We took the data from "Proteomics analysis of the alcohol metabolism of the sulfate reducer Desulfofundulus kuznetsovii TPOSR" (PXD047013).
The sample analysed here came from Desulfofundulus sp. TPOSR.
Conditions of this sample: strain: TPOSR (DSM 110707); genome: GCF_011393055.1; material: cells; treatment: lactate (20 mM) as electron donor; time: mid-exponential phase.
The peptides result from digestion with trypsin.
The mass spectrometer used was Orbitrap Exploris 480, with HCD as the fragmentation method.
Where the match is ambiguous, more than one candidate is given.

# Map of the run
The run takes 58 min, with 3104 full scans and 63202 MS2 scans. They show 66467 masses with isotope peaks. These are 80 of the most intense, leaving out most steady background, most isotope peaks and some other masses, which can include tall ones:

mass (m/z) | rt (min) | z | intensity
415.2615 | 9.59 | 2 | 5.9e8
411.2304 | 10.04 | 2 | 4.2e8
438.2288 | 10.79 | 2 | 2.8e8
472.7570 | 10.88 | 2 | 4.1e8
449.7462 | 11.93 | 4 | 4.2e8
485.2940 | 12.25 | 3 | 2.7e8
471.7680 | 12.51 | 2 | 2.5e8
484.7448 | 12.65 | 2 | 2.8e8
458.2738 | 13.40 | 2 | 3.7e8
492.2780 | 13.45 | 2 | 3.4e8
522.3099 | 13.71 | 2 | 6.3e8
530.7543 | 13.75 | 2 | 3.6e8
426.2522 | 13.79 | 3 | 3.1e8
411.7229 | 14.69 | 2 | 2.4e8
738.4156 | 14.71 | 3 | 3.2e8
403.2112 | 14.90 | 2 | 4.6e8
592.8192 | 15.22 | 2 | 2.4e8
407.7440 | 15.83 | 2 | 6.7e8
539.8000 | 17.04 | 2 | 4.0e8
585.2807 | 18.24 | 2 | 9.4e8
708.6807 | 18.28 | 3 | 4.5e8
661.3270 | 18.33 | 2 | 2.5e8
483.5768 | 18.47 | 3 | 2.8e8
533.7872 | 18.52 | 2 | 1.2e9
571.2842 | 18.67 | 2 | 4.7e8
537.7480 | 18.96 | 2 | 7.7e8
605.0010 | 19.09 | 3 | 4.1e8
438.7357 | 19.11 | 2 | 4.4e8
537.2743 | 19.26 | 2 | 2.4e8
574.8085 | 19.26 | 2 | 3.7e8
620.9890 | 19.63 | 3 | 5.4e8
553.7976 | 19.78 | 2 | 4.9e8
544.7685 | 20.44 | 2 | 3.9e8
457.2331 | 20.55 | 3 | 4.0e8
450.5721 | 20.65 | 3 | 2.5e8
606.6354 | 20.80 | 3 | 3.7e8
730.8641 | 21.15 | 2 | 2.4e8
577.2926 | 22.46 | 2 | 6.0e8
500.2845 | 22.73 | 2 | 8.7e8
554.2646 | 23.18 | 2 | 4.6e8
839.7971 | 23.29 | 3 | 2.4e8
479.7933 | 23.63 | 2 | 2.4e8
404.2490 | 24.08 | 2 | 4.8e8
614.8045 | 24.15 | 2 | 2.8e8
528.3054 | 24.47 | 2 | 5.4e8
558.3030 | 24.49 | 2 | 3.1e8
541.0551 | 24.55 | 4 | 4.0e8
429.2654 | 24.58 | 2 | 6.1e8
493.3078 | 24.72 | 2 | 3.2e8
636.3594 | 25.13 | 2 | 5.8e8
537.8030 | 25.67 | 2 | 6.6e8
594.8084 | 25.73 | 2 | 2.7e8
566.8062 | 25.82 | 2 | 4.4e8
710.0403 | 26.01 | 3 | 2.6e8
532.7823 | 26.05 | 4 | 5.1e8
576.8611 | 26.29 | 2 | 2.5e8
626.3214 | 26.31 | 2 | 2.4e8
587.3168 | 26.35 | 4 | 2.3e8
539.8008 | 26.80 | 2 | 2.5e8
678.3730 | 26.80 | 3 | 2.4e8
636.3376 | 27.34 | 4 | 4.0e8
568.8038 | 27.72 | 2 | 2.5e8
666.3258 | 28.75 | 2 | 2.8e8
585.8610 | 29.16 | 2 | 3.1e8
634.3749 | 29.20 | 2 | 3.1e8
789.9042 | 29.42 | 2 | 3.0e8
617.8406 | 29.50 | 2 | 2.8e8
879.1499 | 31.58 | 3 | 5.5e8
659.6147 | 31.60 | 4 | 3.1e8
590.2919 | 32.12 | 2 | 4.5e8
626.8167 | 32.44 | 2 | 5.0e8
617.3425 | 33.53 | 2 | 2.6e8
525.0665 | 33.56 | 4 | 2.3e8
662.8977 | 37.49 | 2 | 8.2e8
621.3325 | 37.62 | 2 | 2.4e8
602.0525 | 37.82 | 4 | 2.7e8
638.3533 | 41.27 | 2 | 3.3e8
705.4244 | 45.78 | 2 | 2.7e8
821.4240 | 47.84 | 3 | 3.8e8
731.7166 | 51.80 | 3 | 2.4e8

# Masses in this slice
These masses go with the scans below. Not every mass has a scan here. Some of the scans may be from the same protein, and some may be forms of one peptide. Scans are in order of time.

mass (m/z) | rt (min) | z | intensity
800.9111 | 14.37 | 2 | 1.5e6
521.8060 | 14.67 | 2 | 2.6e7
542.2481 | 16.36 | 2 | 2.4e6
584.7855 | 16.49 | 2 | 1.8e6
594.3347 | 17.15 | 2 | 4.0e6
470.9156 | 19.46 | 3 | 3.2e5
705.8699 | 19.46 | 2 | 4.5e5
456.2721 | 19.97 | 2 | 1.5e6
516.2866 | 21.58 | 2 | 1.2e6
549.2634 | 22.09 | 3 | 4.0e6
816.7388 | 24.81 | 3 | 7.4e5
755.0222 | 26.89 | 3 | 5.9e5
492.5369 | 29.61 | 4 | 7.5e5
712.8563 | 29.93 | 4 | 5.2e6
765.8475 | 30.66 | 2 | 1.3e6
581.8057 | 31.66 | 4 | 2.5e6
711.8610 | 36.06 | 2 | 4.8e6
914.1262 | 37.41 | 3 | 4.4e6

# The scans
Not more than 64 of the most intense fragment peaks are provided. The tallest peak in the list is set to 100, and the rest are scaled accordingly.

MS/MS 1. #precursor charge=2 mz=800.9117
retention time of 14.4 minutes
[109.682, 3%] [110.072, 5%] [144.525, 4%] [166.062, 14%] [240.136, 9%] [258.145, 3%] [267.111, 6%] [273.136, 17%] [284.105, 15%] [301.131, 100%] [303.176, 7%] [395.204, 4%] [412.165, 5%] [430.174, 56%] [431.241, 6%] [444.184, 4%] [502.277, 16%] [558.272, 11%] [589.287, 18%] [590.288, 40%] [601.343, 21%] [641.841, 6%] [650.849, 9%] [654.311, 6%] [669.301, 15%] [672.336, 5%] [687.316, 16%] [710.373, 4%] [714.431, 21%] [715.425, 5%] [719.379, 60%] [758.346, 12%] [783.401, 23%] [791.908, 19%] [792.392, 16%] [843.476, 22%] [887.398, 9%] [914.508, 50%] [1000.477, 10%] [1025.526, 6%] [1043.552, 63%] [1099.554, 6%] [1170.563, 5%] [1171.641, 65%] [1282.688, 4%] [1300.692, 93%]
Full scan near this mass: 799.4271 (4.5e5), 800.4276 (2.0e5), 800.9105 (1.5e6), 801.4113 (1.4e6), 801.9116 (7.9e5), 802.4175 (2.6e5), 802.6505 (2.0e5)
Ions assigned:
110.07 → H immonium
240.14 → int EK-H2O
258.15 → int EK
267.11 → int HE
273.14 → a2
301.13 → b2
303.18 → y3
395.20 → int HEK
412.17 → b3-H2O
430.17 → b3
431.24 → y4
502.28 → y5
558.27 → b4
601.34 → y6
641.84 → y12-H2O^2
650.85 → y12^2
669.30 → b5-H2O
687.32 → b5
710.37 → y13-H2O^2
714.43 → y7
719.38 → y13^2
758.35 → b6
791.91 → prec-H2O^2
792.39 → prec-NH3^2
843.48 → y8
887.40 → b7
914.51 → y9
1000.48 → b8
1025.53 → y10-H2O
1043.55 → y10
1099.55 → b9
1170.56 → b10
1171.64 → y11
1282.69 → y12-H2O
1300.69 → y12
Ranking:
1. YHEKEAEIVAQAGR	high, 99%

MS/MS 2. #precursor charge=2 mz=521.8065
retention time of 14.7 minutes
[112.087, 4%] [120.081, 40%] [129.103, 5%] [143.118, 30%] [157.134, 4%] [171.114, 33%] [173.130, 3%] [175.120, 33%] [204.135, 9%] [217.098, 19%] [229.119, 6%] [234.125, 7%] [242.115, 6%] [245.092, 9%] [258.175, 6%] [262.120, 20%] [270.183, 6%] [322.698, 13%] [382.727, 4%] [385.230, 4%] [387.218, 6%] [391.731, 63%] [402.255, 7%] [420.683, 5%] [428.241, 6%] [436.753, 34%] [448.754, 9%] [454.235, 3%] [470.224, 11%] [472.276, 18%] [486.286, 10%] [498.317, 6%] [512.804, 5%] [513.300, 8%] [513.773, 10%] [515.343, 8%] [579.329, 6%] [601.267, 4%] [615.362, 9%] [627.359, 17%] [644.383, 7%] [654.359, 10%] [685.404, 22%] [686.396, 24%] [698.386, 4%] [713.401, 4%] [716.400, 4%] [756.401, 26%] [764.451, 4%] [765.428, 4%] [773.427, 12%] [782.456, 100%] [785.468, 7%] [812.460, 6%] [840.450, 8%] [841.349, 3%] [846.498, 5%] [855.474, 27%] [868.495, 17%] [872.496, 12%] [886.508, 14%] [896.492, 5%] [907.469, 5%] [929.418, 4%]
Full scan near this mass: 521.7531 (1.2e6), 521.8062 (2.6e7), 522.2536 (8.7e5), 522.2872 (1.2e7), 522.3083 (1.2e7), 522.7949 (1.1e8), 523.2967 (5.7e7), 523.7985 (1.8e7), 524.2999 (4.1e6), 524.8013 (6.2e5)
Ions assigned:
112.09 → R-NH3 immonium
143.12 → a2
171.11 → b2
175.12 → y1
258.18 → y4^2
270.18 → b3
322.70 → y5^2
385.23 → y3-NH3
387.22 → y6^2
402.26 → y3
428.24 → y7-NH3^2
436.75 → y7^2
486.29 → y8^2
498.32 → y4-NH3
512.80 → prec-H2O^2
513.30 → prec-NH3^2
515.34 → y4
627.36 → y5-NH3
644.38 → y5
756.40 → y6-NH3
773.43 → y6
855.47 → y7-NH3
868.50 → b8
872.50 → y7
Ranking:
1. AVVEEIARR	fairly high, 95%
Apparently also in the isolation window: ASTVANVVQR/2 at m/z 522.79, with y5 615.36, y6 686.40, y7 785.47, y8 886.51

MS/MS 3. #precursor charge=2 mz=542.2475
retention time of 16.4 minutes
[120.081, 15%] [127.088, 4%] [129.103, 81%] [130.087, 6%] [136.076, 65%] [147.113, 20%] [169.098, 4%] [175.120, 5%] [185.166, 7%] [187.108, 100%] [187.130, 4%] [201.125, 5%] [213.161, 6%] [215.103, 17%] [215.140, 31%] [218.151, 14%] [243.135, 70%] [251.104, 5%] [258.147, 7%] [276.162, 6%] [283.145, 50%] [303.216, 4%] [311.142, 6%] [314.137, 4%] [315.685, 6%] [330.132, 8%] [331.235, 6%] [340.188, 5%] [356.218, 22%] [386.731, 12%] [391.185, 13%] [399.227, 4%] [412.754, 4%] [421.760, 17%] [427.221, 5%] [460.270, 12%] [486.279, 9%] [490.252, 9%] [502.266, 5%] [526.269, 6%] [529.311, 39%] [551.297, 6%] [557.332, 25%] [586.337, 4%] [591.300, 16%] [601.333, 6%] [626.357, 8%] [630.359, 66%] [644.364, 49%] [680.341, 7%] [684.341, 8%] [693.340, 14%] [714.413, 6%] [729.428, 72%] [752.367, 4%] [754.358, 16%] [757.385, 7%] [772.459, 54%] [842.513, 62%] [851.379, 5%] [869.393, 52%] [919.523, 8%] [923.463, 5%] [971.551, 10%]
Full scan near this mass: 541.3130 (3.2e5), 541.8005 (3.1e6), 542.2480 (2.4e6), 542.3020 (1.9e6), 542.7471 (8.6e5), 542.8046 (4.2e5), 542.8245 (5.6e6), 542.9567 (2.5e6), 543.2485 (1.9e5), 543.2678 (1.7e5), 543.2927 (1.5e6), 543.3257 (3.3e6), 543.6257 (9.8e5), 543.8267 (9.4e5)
Ions assigned:
129.10 → y1-H2O
130.09 → y1-NH3
136.08 → Y immonium
147.11 → y1
187.11 → a2
215.10 → b2
258.15 → y2-H2O
330.13 → b3
391.19 → y3
490.25 → y4
591.30 → y5
754.36 → y6
851.38 → y7-H2O
869.39 → y7
Ranking:
1. DVDYTVDEK	high, 99%
Apparently also in the isolation window: YFKSPEIAK/2 at m/z 541.80, with y2 218.15, b2 311.14, y3 331.24, b4 526.27, y5 557.33, y6 644.36, b6 752.37, y7 772.46, y8 919.52

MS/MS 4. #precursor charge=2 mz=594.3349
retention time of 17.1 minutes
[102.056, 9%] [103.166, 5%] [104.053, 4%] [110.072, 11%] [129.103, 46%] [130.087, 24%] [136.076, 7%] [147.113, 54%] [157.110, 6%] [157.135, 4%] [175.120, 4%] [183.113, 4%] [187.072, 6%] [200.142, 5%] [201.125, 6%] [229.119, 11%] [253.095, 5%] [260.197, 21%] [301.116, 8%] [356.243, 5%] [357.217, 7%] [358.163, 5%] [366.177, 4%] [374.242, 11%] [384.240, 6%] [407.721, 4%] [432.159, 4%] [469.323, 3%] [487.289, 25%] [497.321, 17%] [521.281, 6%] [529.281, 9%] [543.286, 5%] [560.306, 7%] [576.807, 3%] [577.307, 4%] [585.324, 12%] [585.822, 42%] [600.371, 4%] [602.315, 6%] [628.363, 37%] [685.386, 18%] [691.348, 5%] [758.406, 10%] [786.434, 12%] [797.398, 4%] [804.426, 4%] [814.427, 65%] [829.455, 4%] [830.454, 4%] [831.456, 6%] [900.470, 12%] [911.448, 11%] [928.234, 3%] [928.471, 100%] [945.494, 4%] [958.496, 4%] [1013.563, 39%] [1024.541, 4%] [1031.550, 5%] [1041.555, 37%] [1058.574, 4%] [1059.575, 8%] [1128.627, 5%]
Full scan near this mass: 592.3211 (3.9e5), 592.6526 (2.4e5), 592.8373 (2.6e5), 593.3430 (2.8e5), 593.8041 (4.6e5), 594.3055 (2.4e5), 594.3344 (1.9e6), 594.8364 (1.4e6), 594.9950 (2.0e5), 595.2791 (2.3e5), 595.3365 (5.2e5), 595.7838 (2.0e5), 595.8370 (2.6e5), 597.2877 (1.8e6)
Ions assigned:
102.06 → E immonium
104.05 → M immonium
129.10 → y1-H2O
130.09 → y1-NH3
147.11 → y1
187.07 → int GE
260.20 → y2
301.12 → int GEN
356.24 → a3
357.22 → y3-NH3
374.24 → y3
384.24 → b3
407.72 → b7^2
432.16 → int MGEN
469.32 → a4
497.32 → b4
521.28 → b9^2
560.31 → y5
585.32 → prec-H2O^2
585.82 → prec-NH3^2
600.37 → a5
628.36 → b5
685.39 → b6
691.35 → y6
786.43 → a7
797.40 → b7-NH3
804.43 → y7
814.43 → b7
911.45 → b8-NH3
928.47 → b8
1013.56 → a9
1041.56 → b9
Ranking:
1. RQVLMGENLK	high, 99%

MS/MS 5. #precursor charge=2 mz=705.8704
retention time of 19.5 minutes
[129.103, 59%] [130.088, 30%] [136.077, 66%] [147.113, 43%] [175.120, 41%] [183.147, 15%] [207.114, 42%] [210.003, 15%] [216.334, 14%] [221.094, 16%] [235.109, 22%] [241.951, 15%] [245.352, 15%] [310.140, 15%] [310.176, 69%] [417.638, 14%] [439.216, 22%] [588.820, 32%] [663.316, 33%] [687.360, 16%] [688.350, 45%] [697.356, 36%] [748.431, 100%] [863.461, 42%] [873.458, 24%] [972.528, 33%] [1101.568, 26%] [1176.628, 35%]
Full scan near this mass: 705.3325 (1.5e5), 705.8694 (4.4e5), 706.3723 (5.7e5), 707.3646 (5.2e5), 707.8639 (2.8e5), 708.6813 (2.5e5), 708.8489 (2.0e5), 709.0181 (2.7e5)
Ions assigned:
129.10 → y1-H2O
130.09 → y1-NH3
136.08 → Y immonium
147.11 → y1
207.11 → a2
221.09 → int YG
235.11 → b2
310.18 → y2
439.22 → y3
588.82 → y10^2
663.32 → b6
697.36 → prec-NH3^2
748.43 → y6
863.46 → y7
873.46 → b8
972.53 → b9
1101.57 → b10
1176.63 → y10
Ranking:
1. AYGQKDPLVEYK	high, 99%

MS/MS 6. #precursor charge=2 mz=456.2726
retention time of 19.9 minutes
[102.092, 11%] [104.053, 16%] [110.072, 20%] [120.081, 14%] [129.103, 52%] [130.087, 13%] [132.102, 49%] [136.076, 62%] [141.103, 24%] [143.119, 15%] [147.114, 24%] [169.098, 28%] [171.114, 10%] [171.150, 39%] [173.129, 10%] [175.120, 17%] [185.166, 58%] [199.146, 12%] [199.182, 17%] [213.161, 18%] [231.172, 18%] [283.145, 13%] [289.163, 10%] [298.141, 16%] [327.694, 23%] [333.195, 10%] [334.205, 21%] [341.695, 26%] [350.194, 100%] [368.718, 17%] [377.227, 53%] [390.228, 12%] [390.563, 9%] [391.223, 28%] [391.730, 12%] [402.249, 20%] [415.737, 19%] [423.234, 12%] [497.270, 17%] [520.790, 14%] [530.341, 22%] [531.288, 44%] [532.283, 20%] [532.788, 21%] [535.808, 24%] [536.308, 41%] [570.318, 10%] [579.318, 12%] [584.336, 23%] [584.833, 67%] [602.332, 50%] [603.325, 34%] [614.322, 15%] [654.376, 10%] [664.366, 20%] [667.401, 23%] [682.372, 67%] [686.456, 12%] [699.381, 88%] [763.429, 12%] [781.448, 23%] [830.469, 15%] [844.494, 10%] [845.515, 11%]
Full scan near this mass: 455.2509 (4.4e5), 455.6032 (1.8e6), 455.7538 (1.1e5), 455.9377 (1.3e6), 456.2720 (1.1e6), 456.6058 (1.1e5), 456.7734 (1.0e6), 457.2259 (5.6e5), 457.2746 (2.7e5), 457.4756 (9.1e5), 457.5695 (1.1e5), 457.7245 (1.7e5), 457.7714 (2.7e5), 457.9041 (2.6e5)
Ions assigned:
175.12 → y1
185.17 → a2
213.16 → b2
289.16 → y3
298.14 → int PAE
350.19 → y7^2
391.22 → y8-NH3^2
402.25 → y4
531.29 → y5
602.33 → y6
699.38 → y7
Ranking:
1. LVPAELGGR	high, 99%

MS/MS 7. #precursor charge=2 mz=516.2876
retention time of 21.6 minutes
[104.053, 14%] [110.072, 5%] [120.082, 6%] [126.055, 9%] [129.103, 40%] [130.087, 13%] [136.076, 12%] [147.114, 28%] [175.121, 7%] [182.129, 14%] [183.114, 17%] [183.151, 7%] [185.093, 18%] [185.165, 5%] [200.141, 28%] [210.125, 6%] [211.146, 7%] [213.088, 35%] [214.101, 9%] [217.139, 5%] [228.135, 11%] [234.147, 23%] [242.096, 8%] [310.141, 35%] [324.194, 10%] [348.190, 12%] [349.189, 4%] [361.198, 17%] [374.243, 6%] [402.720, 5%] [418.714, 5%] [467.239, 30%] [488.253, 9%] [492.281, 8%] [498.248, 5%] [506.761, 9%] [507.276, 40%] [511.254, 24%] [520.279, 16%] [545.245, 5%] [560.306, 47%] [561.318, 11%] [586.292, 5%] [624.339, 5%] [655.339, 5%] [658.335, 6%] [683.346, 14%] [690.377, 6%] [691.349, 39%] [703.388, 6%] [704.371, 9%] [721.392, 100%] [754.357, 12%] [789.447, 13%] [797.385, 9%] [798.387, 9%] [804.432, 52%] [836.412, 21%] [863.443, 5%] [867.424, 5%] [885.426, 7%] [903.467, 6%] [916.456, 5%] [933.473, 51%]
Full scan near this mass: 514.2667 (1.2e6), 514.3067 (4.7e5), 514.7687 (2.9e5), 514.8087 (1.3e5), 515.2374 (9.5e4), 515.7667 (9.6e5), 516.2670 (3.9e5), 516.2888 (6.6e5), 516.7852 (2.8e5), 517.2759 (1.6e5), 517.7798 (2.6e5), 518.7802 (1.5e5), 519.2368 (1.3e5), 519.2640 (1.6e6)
Against scan 4, this peptide measures about 156.09 Da lighter. The peaks in common include that scan's y1, y3, y5, y6 and y7.
Ions assigned:
104.05 → M immonium
129.10 → y1-H2O
130.09 → y1-NH3
147.11 → y1
200.14 → a2
210.13 → b2-H2O
228.14 → b2
324.19 → b3-NH3
374.24 → y3
402.72 → y7^2
507.28 → prec-H2O^2
560.31 → y5
691.35 → y6
754.36 → b7-H2O
804.43 → y7
Ranking:
1. QVLMGENLK	medium, 75%

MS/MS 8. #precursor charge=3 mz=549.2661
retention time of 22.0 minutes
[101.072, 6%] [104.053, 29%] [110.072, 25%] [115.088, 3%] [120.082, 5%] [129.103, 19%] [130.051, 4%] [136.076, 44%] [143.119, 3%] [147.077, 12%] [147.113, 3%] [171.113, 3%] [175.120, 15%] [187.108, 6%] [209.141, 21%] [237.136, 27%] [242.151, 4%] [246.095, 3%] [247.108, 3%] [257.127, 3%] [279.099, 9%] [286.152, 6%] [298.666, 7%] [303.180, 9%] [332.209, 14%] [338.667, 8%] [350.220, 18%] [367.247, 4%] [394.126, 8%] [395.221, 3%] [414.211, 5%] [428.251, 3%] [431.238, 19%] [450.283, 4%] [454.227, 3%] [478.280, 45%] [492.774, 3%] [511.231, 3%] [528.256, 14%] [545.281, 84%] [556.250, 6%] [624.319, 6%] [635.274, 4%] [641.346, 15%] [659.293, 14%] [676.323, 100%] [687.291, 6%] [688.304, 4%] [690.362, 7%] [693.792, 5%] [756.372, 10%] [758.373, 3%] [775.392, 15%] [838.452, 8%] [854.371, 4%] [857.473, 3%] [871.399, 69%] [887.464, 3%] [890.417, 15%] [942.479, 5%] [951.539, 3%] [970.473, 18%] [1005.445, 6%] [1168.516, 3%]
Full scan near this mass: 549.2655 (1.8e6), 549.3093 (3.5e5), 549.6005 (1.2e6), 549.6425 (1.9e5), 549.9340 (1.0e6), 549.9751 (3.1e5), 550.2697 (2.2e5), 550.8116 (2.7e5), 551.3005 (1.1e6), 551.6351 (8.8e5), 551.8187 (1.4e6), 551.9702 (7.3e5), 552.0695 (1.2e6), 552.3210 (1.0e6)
Ions assigned:
101.07 → Q immonium
104.05 → M immonium
110.07 → H immonium
136.08 → Y immonium
175.12 → y1
209.14 → a2
237.14 → b2
242.15 → int LQ
257.13 → int QQ
279.10 → int YD
286.15 → y2-NH3
303.18 → y2
332.21 → b3-H2O
338.67 → y5^2
350.22 → b3
394.13 → int YDD
414.21 → y3-NH3
431.24 → y3
450.28 → a4
478.28 → b4
528.26 → y4-NH3
545.28 → y4
624.32 → b5-NH3
641.35 → b5
659.29 → y5-NH3
676.32 → y5
756.37 → b6
758.37 → y6-NH3
775.39 → y6
854.37 → b7-NH3
871.40 → b7
890.42 → y7
942.48 → a8
970.47 → b8
1005.45 → y8
1168.52 → y9
Ranking:
1. HVLQYDDVMNQQR	high, 99%

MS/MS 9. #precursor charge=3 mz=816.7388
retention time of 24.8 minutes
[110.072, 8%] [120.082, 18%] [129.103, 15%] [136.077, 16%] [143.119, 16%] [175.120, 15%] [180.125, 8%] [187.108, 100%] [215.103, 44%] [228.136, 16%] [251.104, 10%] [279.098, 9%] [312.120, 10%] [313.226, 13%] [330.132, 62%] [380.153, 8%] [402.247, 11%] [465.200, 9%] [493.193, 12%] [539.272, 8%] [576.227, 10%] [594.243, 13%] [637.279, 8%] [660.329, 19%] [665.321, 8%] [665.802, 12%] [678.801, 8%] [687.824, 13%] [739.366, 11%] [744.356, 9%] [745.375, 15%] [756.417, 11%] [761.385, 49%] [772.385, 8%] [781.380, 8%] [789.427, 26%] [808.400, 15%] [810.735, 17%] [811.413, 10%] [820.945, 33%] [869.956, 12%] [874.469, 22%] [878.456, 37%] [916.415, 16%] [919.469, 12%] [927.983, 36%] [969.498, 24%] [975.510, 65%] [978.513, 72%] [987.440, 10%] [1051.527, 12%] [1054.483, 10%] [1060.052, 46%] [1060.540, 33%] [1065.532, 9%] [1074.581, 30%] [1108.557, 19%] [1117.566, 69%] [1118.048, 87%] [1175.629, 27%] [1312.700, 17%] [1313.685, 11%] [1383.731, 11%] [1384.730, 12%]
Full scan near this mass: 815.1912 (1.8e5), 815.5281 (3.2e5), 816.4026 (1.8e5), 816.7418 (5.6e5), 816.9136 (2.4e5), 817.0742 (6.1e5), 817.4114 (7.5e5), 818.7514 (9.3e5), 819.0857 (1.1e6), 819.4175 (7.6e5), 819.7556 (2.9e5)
Ions assigned: no ion series assigned
Ranking: no reliable match

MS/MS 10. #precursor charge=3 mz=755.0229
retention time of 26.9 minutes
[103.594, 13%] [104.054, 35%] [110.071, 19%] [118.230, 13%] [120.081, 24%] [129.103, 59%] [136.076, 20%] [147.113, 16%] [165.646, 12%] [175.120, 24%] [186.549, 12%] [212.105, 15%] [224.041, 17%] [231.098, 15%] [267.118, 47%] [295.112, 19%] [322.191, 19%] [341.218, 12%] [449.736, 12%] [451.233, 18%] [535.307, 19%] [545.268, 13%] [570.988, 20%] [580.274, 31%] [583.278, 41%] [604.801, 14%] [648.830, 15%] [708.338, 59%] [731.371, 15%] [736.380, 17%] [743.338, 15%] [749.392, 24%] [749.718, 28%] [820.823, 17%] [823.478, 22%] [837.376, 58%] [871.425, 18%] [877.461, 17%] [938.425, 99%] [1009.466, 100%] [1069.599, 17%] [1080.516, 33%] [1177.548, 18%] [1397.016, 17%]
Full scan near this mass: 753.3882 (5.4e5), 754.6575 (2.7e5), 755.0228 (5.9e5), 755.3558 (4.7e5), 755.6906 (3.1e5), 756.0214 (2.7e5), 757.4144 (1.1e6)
Ions assigned:
104.05 → M immonium
120.08 → F immonium
136.08 → Y immonium
175.12 → y1
231.10 → int TE
267.12 → a2
295.11 → b2
322.19 → y2
451.23 → y3
580.27 → y4
583.28 → b11-H2O^2
708.34 → y5
736.38 → b6
837.38 → y6
938.43 → y7
1009.47 → y8
1080.52 → y9
Ranking:
1. MYEKLAGMTGTAATEQEEFR	high, 99%

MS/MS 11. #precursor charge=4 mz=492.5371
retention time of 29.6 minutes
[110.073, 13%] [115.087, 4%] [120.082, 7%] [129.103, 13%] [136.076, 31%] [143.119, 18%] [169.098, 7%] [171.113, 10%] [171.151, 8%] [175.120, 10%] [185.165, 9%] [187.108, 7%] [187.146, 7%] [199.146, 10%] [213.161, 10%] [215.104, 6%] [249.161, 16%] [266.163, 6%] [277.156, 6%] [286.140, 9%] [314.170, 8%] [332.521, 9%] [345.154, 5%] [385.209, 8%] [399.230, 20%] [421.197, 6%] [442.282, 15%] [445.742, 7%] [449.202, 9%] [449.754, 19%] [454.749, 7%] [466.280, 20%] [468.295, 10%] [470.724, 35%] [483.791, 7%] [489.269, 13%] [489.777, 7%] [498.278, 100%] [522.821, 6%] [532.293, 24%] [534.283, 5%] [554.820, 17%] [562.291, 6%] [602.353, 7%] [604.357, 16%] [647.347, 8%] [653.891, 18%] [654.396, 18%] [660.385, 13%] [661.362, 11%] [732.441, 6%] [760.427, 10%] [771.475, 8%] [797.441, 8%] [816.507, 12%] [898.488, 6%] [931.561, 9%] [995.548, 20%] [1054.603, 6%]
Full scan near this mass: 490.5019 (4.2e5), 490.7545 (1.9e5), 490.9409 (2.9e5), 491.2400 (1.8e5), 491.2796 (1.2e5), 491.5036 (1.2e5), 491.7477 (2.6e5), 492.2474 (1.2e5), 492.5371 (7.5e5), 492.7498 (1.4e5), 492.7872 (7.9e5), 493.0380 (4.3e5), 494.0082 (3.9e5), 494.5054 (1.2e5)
Ions assigned:
110.07 → H immonium
136.08 → Y immonium
143.12 → int GL-CO
171.11 → int GL
171.15 → int VV-CO
175.12 → y1
185.17 → int VI-CO
187.11 → int DV-CO
199.15 → int VV
213.16 → int VI
215.10 → int DV
249.16 → a2
266.16 → int HK
277.16 → b2
286.14 → int GLD
314.17 → int DVV
332.52 → y8^3
385.21 → int GLDV
399.23 → y6^2
449.20 → int YGLD
449.75 → y7^2
466.28 → y8-CH4SO^2
468.30 → y4-CH4SO
489.27 → y8-H2O^2
498.28 → y8^2
522.82 → y9-CH4SO^2
532.29 → y4
554.82 → y9^2
562.29 → b5
604.36 → y10^2
653.89 → y11^2
654.40 → y11^2 isotope
660.39 → y5
661.36 → b6
760.43 → b7
797.44 → y6
898.49 → y7
995.55 → y8
Ranking:
1. IYGLDVVVIPTHKPM[+15.9949]IR	high, 99%

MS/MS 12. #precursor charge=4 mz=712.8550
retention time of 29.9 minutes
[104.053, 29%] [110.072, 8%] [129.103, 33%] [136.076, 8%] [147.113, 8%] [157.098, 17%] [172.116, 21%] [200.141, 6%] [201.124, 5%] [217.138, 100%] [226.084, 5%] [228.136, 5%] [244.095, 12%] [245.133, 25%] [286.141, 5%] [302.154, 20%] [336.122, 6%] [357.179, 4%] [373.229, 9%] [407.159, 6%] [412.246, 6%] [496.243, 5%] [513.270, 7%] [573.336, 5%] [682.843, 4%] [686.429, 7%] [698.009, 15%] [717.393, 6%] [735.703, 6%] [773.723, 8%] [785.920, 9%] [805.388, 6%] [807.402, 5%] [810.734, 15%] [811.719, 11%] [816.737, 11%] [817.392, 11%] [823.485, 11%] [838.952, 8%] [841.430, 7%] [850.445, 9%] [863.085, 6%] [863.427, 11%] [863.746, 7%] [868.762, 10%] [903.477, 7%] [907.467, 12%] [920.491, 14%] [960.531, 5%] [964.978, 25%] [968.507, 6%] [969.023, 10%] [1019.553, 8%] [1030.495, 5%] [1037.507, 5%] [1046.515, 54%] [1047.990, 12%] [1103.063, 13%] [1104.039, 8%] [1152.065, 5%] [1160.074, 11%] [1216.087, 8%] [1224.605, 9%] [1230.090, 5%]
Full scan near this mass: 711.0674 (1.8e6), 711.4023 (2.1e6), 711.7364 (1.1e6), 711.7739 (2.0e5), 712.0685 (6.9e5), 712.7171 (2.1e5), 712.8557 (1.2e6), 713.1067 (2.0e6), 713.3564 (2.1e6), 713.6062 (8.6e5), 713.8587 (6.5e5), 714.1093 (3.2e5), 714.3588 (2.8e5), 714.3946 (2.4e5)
Ions assigned:
104.05 → M immonium
110.07 → H immonium
129.10 → y1-H2O
136.08 → Y immonium
147.11 → y1
157.10 → int GV
200.14 → int NL-CO
217.14 → a2
226.08 → int EN-H2O
228.14 → int NL
244.10 → int EN
245.13 → b2
286.14 → int GVE
302.15 → b3
357.18 → int ENL
412.25 → y7^2
573.34 → y5
686.43 → y6
698.01 → y17^3
717.39 → y12^2
735.70 → y18^3
773.72 → y19^3
785.92 → y13^2
816.74 → y20^3
823.49 → y7
841.43 → y14-NH3^2
863.75 → b22^3
868.76 → y22^3
907.47 → y15^2
960.53 → y8
964.98 → y16^2
1037.51 → y17-H2O^2
1046.52 → y17^2
1103.06 → y18^2
1160.07 → y19^2
1216.09 → y20-NH3^2
1224.61 → y20^2
Ranking:
1. MLGVENLYDDQHMQLTHHLNQALK	high, 99%

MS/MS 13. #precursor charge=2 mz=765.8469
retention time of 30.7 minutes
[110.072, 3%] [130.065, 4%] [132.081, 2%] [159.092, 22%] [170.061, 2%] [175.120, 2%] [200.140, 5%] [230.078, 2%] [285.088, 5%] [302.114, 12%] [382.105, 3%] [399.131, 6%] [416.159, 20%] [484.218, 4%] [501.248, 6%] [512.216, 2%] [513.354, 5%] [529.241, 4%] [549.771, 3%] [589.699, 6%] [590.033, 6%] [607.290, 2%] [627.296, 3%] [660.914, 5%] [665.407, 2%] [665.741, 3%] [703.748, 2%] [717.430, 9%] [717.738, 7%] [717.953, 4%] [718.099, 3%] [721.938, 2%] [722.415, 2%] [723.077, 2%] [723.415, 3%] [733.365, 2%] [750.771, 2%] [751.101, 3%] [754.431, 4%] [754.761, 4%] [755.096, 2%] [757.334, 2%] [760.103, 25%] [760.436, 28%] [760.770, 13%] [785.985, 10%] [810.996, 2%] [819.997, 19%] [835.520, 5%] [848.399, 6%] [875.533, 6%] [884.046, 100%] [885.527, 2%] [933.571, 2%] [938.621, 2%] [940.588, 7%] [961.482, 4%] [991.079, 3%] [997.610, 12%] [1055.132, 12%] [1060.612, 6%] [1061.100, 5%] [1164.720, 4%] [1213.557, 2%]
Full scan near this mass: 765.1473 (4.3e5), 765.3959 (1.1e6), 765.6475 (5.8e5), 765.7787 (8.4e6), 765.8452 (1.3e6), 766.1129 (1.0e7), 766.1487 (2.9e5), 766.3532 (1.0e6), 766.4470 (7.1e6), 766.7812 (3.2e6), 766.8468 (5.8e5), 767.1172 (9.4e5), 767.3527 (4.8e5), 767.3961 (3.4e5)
Ions assigned:
110.07 → H immonium
159.09 → W immonium
175.12 → y1
549.77 → y9^2
607.29 → y10^2
733.37 → y6
757.33 → prec-NH3^2
848.40 → y7
961.48 → y8
1213.56 → y10
Ranking:
1. WMDHLDAMDQLR	fairly high, 90%
Apparently also in the isolation window: WDNLPVHLRPEAGALLPLRK/3 at m/z 765.78, with b2 302.11, b3 416.16, y4 513.35, b4 529.24, y9 938.62, y11 1164.72

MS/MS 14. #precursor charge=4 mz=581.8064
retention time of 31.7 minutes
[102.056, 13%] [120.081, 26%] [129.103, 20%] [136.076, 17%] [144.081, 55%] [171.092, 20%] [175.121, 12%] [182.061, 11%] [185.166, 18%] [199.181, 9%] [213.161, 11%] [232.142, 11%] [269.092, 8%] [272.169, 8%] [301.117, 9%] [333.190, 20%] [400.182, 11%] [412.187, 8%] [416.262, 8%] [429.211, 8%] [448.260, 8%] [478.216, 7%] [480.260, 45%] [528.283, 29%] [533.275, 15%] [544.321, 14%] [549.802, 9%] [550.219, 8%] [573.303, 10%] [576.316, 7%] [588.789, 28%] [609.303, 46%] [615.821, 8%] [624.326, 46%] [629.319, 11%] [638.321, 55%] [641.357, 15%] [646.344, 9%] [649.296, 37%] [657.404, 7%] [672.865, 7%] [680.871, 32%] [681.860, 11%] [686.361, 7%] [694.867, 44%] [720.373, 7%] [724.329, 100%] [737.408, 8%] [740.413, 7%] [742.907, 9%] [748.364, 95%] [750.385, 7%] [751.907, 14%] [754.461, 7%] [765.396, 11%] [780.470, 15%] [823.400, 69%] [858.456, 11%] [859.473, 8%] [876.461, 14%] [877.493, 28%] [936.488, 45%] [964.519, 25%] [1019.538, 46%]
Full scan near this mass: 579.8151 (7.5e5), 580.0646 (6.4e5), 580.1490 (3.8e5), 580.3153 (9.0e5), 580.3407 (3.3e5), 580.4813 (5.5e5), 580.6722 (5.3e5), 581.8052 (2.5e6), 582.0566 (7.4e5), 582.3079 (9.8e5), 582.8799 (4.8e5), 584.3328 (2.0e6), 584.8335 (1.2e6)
Ions assigned:
102.06 → E immonium
120.08 → F immonium
136.08 → Y immonium
175.12 → y1
185.17 → int VI-CO
213.16 → int VI
232.14 → y2
301.12 → int DGQ
333.19 → y3
400.18 → int DGQV
429.21 → int KDGQ
480.26 → y4
588.79 → b10^2
609.30 → y5
629.32 → b11-H2O^2
638.32 → b11^2
649.30 → b5
686.36 → b12-NH3^2
694.87 → b12^2
720.37 → a6
724.33 → y6
748.36 → b6
823.40 → y7
858.46 → b15^2
876.46 → b7
936.49 → y8
Ranking:
1. DRDYVVKDGQVIIVDEFTGR	high, 99%

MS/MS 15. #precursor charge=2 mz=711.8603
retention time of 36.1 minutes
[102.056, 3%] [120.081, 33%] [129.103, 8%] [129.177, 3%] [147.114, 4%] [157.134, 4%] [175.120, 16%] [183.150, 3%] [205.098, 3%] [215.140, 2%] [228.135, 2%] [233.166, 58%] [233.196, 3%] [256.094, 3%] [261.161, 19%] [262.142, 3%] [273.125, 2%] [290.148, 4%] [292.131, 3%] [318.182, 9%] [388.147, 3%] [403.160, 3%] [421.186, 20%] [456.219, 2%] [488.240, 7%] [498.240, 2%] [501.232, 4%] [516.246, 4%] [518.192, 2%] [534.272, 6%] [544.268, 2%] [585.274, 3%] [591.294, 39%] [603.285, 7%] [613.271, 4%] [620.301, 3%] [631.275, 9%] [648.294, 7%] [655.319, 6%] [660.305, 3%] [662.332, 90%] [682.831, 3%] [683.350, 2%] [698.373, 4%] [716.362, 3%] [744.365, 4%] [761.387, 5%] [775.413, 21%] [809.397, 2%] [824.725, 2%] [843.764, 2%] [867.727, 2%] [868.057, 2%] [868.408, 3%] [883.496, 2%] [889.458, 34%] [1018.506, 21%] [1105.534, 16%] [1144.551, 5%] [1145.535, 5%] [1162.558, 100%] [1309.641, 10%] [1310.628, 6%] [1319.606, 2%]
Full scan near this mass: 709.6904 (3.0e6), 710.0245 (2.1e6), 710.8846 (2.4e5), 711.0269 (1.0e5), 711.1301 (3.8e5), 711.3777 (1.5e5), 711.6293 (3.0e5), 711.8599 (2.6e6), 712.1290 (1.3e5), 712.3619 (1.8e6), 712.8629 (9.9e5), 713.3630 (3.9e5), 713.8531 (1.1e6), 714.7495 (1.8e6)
Ions assigned:
102.06 → E immonium
120.08 → F immonium
175.12 → y1
205.10 → int FG
228.14 → int NI
233.17 → a2
261.16 → b2
273.13 → y2-NH3
290.15 → y2
292.13 → int FGS
318.18 → b3
388.15 → int GSEN
421.19 → y3
516.25 → b5-H2O
534.27 → y4
544.27 → y10-H2O^2
591.29 → y5
631.28 → b6-NH3
648.29 → b6
655.32 → y12^2
662.33 → y6
744.37 → b7-NH3
761.39 → b7
775.41 → y7
1018.51 → y9
1105.53 → y10
1144.55 → y11-H2O
1145.54 → y11-NH3
1162.56 → y11
1309.64 → y12
Ranking:
1. LFGSENIAGLMDR	low, 50%
2. LFGSENIAGIMDR	low, 50%
These differ only by I and L, which have the same mass.

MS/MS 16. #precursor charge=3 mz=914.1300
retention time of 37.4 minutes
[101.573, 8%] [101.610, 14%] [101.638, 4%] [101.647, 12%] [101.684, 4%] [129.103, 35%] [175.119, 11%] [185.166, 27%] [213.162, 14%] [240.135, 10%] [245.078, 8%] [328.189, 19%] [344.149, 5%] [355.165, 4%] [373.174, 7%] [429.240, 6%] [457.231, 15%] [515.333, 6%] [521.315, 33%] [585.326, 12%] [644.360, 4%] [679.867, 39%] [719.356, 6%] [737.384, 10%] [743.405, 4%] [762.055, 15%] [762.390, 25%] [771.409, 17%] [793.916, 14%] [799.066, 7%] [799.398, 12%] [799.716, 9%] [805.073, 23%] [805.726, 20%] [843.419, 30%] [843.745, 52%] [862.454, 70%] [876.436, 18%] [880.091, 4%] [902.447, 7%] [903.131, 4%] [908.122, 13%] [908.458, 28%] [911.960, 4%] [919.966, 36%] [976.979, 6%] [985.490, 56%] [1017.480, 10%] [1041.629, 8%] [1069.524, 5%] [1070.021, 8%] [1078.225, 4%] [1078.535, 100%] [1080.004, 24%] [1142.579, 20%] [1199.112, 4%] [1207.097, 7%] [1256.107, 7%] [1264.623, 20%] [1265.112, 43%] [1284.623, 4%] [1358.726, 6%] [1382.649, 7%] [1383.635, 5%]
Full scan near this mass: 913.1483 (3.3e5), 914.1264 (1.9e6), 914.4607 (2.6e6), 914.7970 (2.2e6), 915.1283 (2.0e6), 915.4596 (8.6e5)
Ions assigned:
175.12 → y1
185.17 → a2
213.16 → b2
245.08 → int DE
328.19 → b3
344.15 → int VDE
355.17 → int DEK-H2O
373.17 → int DEK
429.24 → a4
457.23 → b4
515.33 → y5
521.32 → y9^2
585.33 → b5
679.87 → y12^2
737.38 → y13^2
771.41 → b6
793.92 → y14^2
805.07 → y20^3
862.45 → y15^2
876.44 → y22^3
902.45 → b7
908.12 → prec-H2O^3
908.46 → prec-NH3^3
919.97 → y16^2
976.98 → y17-NH3^2
985.49 → y17^2
1017.48 → b8
1041.63 → y9
1069.52 → y18-H2O^2
1070.02 → y18-NH3^2
1078.54 → y18^2
1142.58 → y19^2
1207.10 → y20^2
1256.11 → y21-NH3^2
1264.62 → y21^2
1358.73 → y12
1382.65 → b11
Ranking:
1. IVDEKWMDHLDAMDQLREGIGLR	high, 99%

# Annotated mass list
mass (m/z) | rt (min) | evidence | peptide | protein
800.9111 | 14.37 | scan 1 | YHEKEAEIVAQAGR | secA
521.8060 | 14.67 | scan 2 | AVVEEIARR | secA
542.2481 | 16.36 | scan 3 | DVDYTVDEK | secA
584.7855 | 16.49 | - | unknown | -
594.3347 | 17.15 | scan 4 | RQVLMGENLK | secA
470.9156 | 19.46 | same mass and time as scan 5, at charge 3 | AYGQKDPLVEYK | secA
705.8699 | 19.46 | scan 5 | AYGQKDPLVEYK | secA
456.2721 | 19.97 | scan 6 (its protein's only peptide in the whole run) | LVPAELGGR | Glucokinase (A0A1M6C3P7) (rests on one peptide)
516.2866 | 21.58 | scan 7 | QVLMGENLK (uncertain) | secA, if the peptide is right
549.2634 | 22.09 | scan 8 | HVLQYDDVMNQQR | secA
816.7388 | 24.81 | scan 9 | unknown | -
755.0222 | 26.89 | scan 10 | MYEKLAGMTGTAATEQEEFR | secA
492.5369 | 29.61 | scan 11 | IYGLDVVVIPTHKPM[+15.9949]IR | secA
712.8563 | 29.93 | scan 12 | MLGVENLYDDQHMQLTHHLNQALK | secA
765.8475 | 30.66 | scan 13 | WMDHLDAMDQLR | secA
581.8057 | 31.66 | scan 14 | DRDYVVKDGQVIIVDEFTGR | secA
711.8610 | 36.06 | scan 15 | LFGSENIAGLMDR (I or L uncertain) | secA
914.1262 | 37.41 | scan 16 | IVDEKWMDHLDAMDQLREGIGLR | secA

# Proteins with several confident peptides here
- Scans 1, 2, 3, 4, 5, 8, 10, 11, 12, 13, 14, 15 and 16: 13 peptides of Protein translocase subunit SecA (secA, A0A1M6BYY3, Desulfofundulus thermosubterraneus). These scans cover residues 247-255, 272-295, 303-322, 363-382, 384-400, 417-425, 463-476, 592-604, 639-651, 659-668 and 763-797 of its 879 residues. Scan 7 may belong here too.